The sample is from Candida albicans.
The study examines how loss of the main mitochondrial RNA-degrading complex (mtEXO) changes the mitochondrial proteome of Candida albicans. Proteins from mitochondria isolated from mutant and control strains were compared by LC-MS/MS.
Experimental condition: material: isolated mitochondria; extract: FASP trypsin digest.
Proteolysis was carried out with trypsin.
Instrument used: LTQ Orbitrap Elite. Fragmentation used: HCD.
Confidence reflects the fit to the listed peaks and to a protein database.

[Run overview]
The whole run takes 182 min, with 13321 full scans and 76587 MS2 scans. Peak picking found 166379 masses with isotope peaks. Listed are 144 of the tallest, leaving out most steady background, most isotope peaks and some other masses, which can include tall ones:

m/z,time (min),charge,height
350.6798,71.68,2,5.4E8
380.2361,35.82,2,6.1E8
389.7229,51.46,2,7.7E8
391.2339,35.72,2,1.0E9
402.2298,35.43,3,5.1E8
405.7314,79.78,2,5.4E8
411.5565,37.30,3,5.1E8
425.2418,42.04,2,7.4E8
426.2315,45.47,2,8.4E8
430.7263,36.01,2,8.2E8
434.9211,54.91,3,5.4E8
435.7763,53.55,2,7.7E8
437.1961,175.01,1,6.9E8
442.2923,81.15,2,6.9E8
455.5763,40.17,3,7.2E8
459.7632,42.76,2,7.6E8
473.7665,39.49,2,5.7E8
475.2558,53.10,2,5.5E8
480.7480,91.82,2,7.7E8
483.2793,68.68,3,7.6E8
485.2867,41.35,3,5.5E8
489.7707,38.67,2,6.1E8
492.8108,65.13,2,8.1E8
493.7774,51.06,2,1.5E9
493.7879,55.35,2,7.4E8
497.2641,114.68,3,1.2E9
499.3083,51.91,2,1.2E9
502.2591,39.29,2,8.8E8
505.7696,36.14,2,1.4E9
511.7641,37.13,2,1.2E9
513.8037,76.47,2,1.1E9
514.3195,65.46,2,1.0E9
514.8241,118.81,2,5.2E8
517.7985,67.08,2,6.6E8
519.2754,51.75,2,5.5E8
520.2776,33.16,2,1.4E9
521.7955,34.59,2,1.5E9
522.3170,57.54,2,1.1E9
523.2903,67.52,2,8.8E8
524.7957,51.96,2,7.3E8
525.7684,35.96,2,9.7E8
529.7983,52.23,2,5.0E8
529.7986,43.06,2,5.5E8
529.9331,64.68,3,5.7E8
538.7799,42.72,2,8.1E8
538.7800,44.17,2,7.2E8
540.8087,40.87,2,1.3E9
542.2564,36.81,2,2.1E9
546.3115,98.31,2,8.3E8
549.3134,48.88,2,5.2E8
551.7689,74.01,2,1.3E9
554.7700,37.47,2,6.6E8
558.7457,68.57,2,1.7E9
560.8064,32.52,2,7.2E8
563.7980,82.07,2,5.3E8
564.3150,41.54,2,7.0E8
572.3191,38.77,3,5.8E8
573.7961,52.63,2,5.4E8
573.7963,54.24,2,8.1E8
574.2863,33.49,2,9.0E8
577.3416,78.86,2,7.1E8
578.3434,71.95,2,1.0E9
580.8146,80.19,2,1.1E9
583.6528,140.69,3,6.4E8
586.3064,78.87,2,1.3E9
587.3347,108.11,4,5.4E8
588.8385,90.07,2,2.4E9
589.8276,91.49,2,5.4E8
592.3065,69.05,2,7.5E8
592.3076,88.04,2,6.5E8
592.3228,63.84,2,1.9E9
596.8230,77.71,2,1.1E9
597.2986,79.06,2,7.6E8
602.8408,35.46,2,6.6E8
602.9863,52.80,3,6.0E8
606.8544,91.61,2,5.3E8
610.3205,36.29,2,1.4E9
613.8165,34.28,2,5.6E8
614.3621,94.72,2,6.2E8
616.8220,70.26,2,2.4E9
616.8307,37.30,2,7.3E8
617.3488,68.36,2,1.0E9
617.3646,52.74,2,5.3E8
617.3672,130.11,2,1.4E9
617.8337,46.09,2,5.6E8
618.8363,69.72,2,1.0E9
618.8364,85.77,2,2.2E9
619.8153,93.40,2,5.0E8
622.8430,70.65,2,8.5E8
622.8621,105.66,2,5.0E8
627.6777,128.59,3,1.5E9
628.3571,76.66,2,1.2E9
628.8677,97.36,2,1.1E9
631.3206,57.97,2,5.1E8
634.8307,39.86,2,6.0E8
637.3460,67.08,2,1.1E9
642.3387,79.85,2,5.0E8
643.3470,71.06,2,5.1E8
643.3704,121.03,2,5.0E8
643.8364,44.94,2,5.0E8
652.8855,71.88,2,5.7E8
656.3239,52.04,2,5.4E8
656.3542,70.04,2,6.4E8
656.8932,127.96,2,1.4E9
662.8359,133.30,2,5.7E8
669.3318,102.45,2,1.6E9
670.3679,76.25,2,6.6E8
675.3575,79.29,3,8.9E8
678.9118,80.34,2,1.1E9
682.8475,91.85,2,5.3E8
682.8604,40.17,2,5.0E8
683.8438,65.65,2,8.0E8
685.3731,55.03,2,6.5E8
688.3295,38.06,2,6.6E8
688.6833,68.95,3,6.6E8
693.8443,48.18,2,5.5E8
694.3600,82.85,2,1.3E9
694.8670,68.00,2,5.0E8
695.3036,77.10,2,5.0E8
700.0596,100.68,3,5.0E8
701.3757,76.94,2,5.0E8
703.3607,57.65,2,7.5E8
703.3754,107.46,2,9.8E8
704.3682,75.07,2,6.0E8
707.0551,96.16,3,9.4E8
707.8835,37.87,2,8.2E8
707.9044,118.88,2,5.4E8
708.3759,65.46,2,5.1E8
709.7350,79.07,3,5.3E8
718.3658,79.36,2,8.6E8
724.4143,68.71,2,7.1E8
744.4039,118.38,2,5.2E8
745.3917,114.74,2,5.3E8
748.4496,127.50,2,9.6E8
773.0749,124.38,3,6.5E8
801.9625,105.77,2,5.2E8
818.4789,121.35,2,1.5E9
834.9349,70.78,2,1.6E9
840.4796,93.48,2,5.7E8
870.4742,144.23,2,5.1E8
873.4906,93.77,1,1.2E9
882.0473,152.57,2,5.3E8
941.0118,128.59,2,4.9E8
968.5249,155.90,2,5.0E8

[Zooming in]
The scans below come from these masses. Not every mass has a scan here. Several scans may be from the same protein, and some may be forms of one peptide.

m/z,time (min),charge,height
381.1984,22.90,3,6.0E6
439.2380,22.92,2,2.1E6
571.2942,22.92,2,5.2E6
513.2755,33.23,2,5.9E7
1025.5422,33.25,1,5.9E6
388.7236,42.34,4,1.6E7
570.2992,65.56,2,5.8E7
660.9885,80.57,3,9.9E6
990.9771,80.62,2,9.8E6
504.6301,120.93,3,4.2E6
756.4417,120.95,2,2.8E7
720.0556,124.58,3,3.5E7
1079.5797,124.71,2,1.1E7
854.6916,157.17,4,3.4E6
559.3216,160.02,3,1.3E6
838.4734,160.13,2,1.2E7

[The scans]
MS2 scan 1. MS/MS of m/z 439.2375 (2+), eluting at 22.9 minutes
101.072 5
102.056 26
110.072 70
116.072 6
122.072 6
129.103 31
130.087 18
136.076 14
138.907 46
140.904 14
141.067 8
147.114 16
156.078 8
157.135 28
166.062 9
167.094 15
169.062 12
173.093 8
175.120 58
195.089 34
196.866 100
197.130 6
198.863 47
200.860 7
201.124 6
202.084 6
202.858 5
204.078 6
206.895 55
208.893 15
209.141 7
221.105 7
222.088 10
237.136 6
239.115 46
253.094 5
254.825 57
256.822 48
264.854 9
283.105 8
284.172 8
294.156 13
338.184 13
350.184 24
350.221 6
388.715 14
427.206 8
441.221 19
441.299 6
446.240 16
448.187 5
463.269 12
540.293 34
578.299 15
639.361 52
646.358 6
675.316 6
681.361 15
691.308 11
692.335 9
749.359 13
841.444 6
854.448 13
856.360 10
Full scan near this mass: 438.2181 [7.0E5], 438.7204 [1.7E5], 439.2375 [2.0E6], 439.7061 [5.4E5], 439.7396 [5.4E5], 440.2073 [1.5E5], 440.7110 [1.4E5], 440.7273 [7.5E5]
What it could be:
1) THVIHDR [98%]
Protein: Aldehyde dehydrogenase (CAALFM_C100410CA, A0A1D8PC76)
Ion assignments: imm H 110.07, y1 175.12, b2-H2O 221.11, b2 239.12, b3 338.18, internal HVI 350.22, y6²⁺ 388.72, y3 427.21, y4 540.29, y5 639.36

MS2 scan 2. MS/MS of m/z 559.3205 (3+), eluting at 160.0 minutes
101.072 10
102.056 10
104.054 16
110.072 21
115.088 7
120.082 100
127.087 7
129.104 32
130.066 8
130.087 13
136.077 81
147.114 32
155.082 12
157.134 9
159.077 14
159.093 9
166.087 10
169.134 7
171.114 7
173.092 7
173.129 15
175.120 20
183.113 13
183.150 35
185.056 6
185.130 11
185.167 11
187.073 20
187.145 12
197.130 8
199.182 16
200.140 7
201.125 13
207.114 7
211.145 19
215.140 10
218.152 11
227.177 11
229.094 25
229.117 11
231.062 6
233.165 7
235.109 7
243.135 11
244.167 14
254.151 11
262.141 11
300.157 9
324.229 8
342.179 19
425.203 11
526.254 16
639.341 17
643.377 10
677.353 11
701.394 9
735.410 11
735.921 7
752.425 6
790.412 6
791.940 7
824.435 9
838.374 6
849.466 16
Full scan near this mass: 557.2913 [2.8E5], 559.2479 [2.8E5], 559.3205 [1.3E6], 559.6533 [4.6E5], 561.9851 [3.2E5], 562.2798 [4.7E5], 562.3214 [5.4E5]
What it could be:
1) GEIFGPILPILTYDK [99%]
Protein: Aldehyde dehydrogenase (CAALFM_C100410CA, A0A1D8PC76)
Ion assignments: imm E 102.06, imm F 120.08, y1-H2O 129.10, y1-NH3 130.09, imm Y 136.08, y1 147.11, a2 159.08, b2 187.07, y2 262.14, b3 300.16, internal PIL 324.23, y3 425.20, y4 526.25, y5 639.34, y6 752.43

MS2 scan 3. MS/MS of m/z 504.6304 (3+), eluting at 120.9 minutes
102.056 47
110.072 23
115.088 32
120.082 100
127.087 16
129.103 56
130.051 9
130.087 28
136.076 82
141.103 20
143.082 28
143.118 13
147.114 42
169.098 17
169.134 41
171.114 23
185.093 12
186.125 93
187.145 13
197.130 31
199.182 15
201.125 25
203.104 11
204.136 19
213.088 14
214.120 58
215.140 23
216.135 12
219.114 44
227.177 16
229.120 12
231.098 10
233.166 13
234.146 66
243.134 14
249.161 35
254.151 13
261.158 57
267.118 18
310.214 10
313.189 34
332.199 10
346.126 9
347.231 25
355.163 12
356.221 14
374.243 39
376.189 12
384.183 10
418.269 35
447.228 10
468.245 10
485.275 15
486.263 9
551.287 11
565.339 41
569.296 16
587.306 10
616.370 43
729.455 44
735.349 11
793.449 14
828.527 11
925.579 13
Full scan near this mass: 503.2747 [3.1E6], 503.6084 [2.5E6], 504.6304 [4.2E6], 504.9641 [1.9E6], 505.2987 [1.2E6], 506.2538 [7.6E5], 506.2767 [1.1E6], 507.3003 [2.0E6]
What it could be:
1) AAETLTPVILELGGK [99%]
Protein: Aldehyde dehydrogenase (CAALFM_C100410CA, A0A1D8PC76)
Ion assignments: imm E 102.06, a2 115.09, y1-H2O 129.10, y1-NH3 130.09, b2 143.08, y1 147.11, y2-H2O 186.13, y2 204.14, y3 261.16, internal PVI 310.21, b4-H2O 355.16, y7-H2O²⁺ 356.22, y4 374.24, b5-H2O 468.25, y5-H2O 485.28, b5 486.26, b6-H2O 569.30, b6 587.31, y6 616.37, y7 729.46, y8 828.53, y9 925.58
Apparently also in the isolation window: NVVATTEDLFALSK (3+, m/z 503.27): b2 214.12, y2 234.15, b3 313.19, y3 347.23, y4 418.27, y5 565.34, y7 793.45

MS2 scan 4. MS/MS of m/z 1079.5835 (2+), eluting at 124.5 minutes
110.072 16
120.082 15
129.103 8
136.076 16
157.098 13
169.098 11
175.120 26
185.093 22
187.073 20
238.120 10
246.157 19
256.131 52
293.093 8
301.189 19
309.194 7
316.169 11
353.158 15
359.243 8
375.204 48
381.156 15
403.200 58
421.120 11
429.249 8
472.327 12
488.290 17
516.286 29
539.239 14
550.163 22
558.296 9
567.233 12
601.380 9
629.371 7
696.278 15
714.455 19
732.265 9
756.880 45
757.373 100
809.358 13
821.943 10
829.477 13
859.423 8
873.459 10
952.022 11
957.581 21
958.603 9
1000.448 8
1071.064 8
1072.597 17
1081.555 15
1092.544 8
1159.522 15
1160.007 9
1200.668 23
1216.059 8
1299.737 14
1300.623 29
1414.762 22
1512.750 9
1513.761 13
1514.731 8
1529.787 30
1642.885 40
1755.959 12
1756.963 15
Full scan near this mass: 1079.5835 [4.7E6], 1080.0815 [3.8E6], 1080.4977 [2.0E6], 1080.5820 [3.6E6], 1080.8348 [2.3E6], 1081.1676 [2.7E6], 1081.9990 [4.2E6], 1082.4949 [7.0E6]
What it could be:
1) SPAFILDDVQDKDIEIIAR [99%]
Protein: Aldehyde dehydrogenase (CAALFM_C100410CA, A0A1D8PC76)
Ion assignments: imm F 120.08, a2 157.10, internal PA 169.10, y1 175.12, b2 185.09, b3-H2O 238.12, y2 246.16, b3 256.13, internal PAF 316.17, y3 359.24, a4 375.20, b4 403.20, internal PAFI 429.25, y4 472.33, a5 488.29, b5 516.29, b6 629.37, y6 714.46, y13-NH3²⁺ 756.88, y14²⁺ 821.94, y7 829.48, b8 859.42, y16²⁺ 952.02, y8 957.58, precursor-NH3²⁺ 1071.06, y9 1072.60, y10 1200.67, y11 1299.74, y12 1414.76, y13-NH3 1512.75, y13-NH3 M+1 1513.76, y13 1529.79, y14 1642.89, y15 1755.96, y15 M+1 1756.96

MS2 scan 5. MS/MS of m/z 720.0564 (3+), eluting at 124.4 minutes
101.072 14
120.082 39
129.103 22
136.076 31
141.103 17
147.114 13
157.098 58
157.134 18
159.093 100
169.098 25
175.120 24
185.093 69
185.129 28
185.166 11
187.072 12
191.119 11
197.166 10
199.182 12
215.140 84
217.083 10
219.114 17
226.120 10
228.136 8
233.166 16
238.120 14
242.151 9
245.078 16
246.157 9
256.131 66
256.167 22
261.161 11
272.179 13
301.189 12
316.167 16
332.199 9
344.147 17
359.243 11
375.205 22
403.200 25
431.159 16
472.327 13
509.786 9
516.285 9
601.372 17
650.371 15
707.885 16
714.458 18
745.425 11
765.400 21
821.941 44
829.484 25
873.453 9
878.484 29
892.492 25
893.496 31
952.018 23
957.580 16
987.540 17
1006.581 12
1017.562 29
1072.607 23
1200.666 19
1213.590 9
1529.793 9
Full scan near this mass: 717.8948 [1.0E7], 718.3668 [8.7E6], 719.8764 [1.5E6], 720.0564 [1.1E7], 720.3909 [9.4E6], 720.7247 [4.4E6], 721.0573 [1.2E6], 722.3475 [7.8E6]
Same neutral mass as scan 4, at another charge and at about the same time. Recurring here: scan 4's y6, y7, y8, y9, y10, y13, y14²⁺ and y16²⁺.
What it could be:
1) SPAFILDDVQDKDIEIIAR [99%]
Protein: Aldehyde dehydrogenase (CAALFM_C100410CA, A0A1D8PC76)
Ion assignments: imm Q 101.07, imm F 120.08, internal PA-CO 141.10, a2 157.10, internal IA-CO 157.13, internal PA 169.10, y1 175.12, b2 185.09, internal IA 185.13, internal AF-CO 191.12, internal AF 219.11, a3 228.14, internal FI-CO 233.17, b3-H2O 238.12, y2 246.16, b3 256.13, internal FI 261.16, y5²⁺ 301.19, internal PAF 316.17, internal AFI 332.20, internal LDD 344.15, y3 359.24, a4 375.21, b4 403.20, y4 472.33, b5 516.29, y5 601.37, y11²⁺ 650.37, y12²⁺ 707.89, y6 714.46, y13²⁺ 765.40, y14²⁺ 821.94, y7 829.48, y15²⁺ 878.48, y16²⁺ 952.02, y8 957.58, y17²⁺ 987.54, y9 1072.61, y10 1200.67, y13 1529.79

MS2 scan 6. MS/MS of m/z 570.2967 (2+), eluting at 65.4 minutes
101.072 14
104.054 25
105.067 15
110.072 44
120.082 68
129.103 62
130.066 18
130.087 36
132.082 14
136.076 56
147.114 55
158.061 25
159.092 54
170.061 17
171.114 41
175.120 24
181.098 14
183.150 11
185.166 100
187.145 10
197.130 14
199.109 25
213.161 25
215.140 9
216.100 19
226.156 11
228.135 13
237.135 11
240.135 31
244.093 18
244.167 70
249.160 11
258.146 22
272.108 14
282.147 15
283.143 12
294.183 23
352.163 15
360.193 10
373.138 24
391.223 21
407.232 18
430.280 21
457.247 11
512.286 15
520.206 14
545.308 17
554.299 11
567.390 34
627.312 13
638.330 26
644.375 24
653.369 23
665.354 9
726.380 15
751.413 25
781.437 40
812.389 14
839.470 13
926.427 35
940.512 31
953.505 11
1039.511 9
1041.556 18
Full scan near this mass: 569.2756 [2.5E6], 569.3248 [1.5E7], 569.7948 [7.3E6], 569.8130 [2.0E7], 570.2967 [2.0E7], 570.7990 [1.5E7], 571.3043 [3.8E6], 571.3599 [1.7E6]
What it could be:
1) VLNEEFYPK with an M+1 precursor [99%]
Protein: Aldehyde dehydrogenase (CAALFM_C100410CA, A0A1D8PC76)
Ion assignments: imm F 120.08, y1-H2O 129.10, y1-NH3 130.09, imm Y 136.08, y1 147.11, a2 185.17, b2 213.16, y2-H2O 226.16, y2 244.17, internal NEE 373.14, y3 407.23, internal NEEF 520.21, y4 554.30, y6 812.39, y7 926.43, y8 1039.51

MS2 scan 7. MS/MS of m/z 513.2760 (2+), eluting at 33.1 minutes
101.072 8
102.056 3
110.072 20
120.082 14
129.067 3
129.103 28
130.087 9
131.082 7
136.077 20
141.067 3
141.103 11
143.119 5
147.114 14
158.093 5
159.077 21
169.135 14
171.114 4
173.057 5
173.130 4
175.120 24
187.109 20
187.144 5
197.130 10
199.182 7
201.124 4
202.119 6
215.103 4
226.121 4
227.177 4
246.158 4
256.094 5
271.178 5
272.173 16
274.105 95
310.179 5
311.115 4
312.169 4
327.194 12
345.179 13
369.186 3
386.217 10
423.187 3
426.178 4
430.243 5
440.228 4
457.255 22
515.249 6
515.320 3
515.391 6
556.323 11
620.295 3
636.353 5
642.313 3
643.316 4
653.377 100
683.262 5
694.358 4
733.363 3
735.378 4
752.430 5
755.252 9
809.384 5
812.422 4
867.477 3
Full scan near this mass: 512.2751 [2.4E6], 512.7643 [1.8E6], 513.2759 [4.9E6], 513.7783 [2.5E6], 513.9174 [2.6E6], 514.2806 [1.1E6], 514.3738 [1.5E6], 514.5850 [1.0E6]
What it could be:
1) TGDVPVAGPGR [99%]
Protein: Aldehyde dehydrogenase (CAALFM_C100410CA, A0A1D8PC76)
Ion assignments: internal AG-CO 101.07, internal AG 129.07, a2 131.08, b2-H2O 141.07, internal VA-CO 143.12, y1-NH3 158.09, b2 159.08, internal VP-CO 169.14, internal VA 171.11, internal GD 173.06, y1 175.12, internal DV-CO 187.11, internal VP 197.13, internal DV 215.10, internal AGP 226.12, b3-H2O 256.09, b3 274.11, y3-NH3 312.17, y7²⁺ 327.19, y4 386.22, y5-NH3 440.23, y5 457.26, y6 556.32, y7-NH3 636.35, y7 653.38, y9 867.48

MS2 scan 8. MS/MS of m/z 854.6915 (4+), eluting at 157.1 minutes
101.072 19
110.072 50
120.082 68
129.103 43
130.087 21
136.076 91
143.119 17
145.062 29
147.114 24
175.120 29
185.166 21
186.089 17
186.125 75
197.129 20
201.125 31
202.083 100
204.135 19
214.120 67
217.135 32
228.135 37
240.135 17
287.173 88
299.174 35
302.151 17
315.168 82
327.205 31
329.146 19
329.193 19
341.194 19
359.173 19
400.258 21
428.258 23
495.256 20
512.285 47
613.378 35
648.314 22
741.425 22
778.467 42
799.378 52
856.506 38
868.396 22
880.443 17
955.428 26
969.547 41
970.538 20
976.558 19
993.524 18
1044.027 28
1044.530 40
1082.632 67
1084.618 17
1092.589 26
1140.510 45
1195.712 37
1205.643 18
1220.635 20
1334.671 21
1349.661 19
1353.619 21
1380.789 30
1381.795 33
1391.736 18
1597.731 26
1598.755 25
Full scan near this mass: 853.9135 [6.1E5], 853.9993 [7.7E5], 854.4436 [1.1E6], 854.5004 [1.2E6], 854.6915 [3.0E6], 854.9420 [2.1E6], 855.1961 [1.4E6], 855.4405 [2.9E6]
What it could be:
1) SGGLIVNDVLMHVALINAPFGGVGQSGYGSYHGK with an M+1 precursor [80%]
2) SGGLIVN(+0.98)DVLMHVALINAPFGGVGQSGYGSYHGK [5%]
3) none of these [15%]
The extra dalton could be deamidation or an isotope peak.
Protein: Aldehyde dehydrogenase (CAALFM_C100410CA, A0A1D8PC76)
Ion assignments under the best match: imm Q 101.07, imm H 110.07, imm F 120.08, y1-H2O 129.10, y1-NH3 130.09, imm Y 136.08, b2 145.06, y1 147.11, y2-H2O 186.13, b3 202.08, y2 204.14, internal GGV 214.12, internal GGL 228.14, a4 287.17, internal INA 299.17, internal PFG 302.15, b4 315.17, internal IVN 327.21, internal VND 329.15, y3 341.19, internal PFGG 359.17, a5 400.26, b5 428.26, y6 648.31, y16²⁺ 799.38, y8 868.40, y9 955.43, y11 1140.51, y14 1353.62, y16 1597.73

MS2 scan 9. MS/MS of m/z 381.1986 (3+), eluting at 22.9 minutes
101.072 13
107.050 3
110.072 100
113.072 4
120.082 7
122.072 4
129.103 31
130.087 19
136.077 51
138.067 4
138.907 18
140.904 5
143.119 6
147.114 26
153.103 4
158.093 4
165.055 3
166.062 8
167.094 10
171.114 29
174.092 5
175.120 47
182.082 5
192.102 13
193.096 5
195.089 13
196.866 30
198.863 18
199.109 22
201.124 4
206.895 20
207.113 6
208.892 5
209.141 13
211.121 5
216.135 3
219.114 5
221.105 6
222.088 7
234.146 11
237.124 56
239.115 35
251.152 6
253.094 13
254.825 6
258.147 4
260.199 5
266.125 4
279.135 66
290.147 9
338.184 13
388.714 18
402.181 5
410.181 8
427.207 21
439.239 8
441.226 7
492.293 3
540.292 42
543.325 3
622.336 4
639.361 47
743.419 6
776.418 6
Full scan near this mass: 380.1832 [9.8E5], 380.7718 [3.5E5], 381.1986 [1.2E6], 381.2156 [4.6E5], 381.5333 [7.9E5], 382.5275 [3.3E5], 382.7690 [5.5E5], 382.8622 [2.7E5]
Against scan 1, the neutral mass is about 264.11 Da heavier. The two peak together, so the shorter may have broken off the longer in the ion source. Recurring here: scan 1's y1, y3, y4, y5 and y6²⁺.
What it could be:
1) TYTHVIHDR [99%]
Protein: Aldehyde dehydrogenase (CAALFM_C100410CA, A0A1D8PC76)
Ion assignments: imm H 110.07, imm Y 136.08, y1-NH3 158.09, y1 175.12, internal TH-CO 211.12, internal TH-H2O 221.11, a2 237.12, internal TH 239.12, internal IH 251.15, internal HD 253.09, y2 290.15, internal THV 338.18, y6²⁺ 388.71, internal YTH 402.18, y3-NH3 410.18, y3 427.21, y7²⁺ 439.24, y4 540.29, y5-NH3 622.34, y5 639.36, y6 776.42

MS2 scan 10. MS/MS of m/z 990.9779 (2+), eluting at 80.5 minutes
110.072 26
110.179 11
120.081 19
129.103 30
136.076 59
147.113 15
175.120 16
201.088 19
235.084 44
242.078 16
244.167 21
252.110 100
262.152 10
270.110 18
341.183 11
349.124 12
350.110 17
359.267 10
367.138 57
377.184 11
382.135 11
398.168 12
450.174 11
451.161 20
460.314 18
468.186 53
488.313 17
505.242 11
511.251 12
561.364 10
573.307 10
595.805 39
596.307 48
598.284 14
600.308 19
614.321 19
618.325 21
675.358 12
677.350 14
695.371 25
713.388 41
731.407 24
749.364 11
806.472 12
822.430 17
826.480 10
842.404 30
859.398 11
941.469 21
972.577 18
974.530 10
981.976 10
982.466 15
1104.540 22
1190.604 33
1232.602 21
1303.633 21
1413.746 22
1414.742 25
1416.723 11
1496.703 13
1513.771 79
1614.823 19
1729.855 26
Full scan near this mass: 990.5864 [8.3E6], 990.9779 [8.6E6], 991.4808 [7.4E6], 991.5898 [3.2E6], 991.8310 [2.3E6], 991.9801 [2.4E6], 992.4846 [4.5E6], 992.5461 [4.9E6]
What it could be:
1) NHDTPLAQYVFTSGSTSR [99%]
Protein: Aldehyde dehydrogenase (CAALFM_C100410CA, A0A1D8PC76)
Ion assignments: imm H 110.07, imm F 120.08, imm Y 136.08, y1 175.12, b2-NH3 235.08, b2 252.11, y2 262.15, b3-H2O 349.12, b3-NH3 350.11, b3 367.14, b4-H2O 450.17, b4-NH3 451.16, b4 468.19, internal PLAQY 573.31, b7 749.36, y8 842.40, y9 941.47, precursor-H2O²⁺ 981.98, precursor-NH3²⁺ 982.47, y10 1104.54, y11 1232.60, y12 1303.63, y13 1416.72, y14 1513.77, y15 1614.82, y16 1729.86

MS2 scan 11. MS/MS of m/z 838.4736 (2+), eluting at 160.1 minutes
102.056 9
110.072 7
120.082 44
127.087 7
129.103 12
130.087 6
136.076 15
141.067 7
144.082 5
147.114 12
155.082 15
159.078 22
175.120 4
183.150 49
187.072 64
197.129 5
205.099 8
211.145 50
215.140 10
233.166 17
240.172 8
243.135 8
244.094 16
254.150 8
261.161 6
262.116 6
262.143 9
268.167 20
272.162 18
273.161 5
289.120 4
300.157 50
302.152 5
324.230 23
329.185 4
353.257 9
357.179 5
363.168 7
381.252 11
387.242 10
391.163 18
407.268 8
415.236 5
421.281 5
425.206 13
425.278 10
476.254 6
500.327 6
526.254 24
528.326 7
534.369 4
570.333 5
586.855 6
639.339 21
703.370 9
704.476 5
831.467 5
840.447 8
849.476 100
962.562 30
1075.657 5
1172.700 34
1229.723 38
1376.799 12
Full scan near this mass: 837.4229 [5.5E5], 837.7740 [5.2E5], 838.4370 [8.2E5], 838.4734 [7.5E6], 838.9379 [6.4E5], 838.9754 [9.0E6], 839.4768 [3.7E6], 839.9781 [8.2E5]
The same neutral mass as scan 2, in a different charge state and at about the same time. The peaks in common include that scan's b2, b3, y1, y2, y3, y4 and y5.
What it could be:
1) GEIFGPILPILTYDK [99%]
Protein: Aldehyde dehydrogenase (CAALFM_C100410CA, A0A1D8PC76)
Ion assignments: imm E 102.06, imm F 120.08, internal GP-CO 127.09, y1-H2O 129.10, y1-NH3 130.09, imm Y 136.08, y1 147.11, internal GP 155.08, a2 159.08, internal PI-CO 183.15, b2 187.07, internal LT-H2O 197.13, internal FG 205.10, internal PI 211.15, internal LT 215.14, internal IF-CO 233.17, internal EI 243.14, internal IF 261.16, y2 262.14, internal GPI 268.17, a3 272.16, b3 300.16, internal FGP 302.15, internal PIL 324.23, internal GPIL 381.25, internal IFGP 415.24, internal PILP 421.28, y3 425.21, internal PILT 425.28, y4 526.25, internal PILPI 534.37, y10²⁺ 586.86, y5 639.34, internal PILTYD 703.37, y7-H2O 831.47, y7 849.48, y8 962.56, y9 1075.66, y10 1172.70, y11 1229.72, y12 1376.80

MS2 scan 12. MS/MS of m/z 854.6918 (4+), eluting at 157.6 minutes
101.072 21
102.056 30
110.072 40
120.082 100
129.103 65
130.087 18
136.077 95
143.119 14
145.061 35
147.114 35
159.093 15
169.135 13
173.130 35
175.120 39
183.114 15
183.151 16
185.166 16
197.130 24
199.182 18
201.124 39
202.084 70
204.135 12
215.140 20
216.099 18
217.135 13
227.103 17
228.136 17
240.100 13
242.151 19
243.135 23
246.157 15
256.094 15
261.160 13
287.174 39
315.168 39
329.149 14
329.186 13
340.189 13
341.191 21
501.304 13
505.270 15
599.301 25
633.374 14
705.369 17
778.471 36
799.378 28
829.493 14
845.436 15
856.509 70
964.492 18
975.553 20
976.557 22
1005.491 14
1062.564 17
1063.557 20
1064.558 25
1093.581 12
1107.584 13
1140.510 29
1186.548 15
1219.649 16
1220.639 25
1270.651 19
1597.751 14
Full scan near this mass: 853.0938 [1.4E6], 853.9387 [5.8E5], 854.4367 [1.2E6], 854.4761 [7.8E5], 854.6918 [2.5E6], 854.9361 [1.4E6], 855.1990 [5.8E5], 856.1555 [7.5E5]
What it could be:
1) SGGLIVNDVLMHVALINAPFGGVGQSGYGSYHGK with an M+1 precursor [45%]
2) SGGLIVNDVLMHVALIN(+0.98)APFGGVGQSGYGSYHGK [10%]
3) none of these [45%]
The extra dalton could be deamidation or an isotope peak.
Protein: Aldehyde dehydrogenase (CAALFM_C100410CA, A0A1D8PC76), if the peptide is right
Ion assignments under the best match: imm Q 101.07, imm H 110.07, imm F 120.08, y1-H2O 129.10, y1-NH3 130.09, imm Y 136.08, b2 145.06, y1 147.11, b3 202.08, y2 204.14, internal GGL 228.14, a4 287.17, b4 315.17, internal VND 329.15, y3 341.19, y16²⁺ 799.38, y11 1140.51, y16 1597.75

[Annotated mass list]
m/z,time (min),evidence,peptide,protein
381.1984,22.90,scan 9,TYTHVIHDR,Aldehyde dehydrogenase (A0A1D8PC76)
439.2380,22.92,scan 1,THVIHDR,Aldehyde dehydrogenase (A0A1D8PC76)
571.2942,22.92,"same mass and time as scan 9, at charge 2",TYTHVIHDR,Aldehyde dehydrogenase (A0A1D8PC76)
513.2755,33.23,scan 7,TGDVPVAGPGR,Aldehyde dehydrogenase (A0A1D8PC76)
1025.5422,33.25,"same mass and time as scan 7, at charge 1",TGDVPVAGPGR,Aldehyde dehydrogenase (A0A1D8PC76)
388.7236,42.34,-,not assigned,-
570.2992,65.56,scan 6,VLNEEFYPK with an M+1 precursor,Aldehyde dehydrogenase (A0A1D8PC76)
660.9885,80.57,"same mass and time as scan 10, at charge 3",NHDTPLAQYVFTSGSTSR,Aldehyde dehydrogenase (A0A1D8PC76)
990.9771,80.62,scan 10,NHDTPLAQYVFTSGSTSR,Aldehyde dehydrogenase (A0A1D8PC76)
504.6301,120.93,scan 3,AAETLTPVILELGGK,Aldehyde dehydrogenase (A0A1D8PC76)
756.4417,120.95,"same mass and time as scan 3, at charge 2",AAETLTPVILELGGK,Aldehyde dehydrogenase (A0A1D8PC76)
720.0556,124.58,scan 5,SPAFILDDVQDKDIEIIAR,Aldehyde dehydrogenase (A0A1D8PC76)
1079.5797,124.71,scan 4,SPAFILDDVQDKDIEIIAR,Aldehyde dehydrogenase (A0A1D8PC76)
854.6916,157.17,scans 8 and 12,SGGLIVNDVLMHVALINAPFGGVGQSGYGSYHGK with an M+1 precursor (uncertain),Aldehyde dehydrogenase (A0A1D8PC76)
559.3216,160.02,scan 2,GEIFGPILPILTYDK,Aldehyde dehydrogenase (A0A1D8PC76)
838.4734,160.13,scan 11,GEIFGPILPILTYDK,Aldehyde dehydrogenase (A0A1D8PC76)

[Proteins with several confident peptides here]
- Scans 1, 2, 3, 4, 5, 6, 7, 8, 9, 10 and 11: 9 peptides of Aldehyde dehydrogenase (CAALFM_C100410CA, A0A1D8PC76). These scans cover residues 226-259, 296-304, 311-319, 365-379, 390-407, 422-455 and 509-519 of its 542 residues. Scan 12 may belong here too.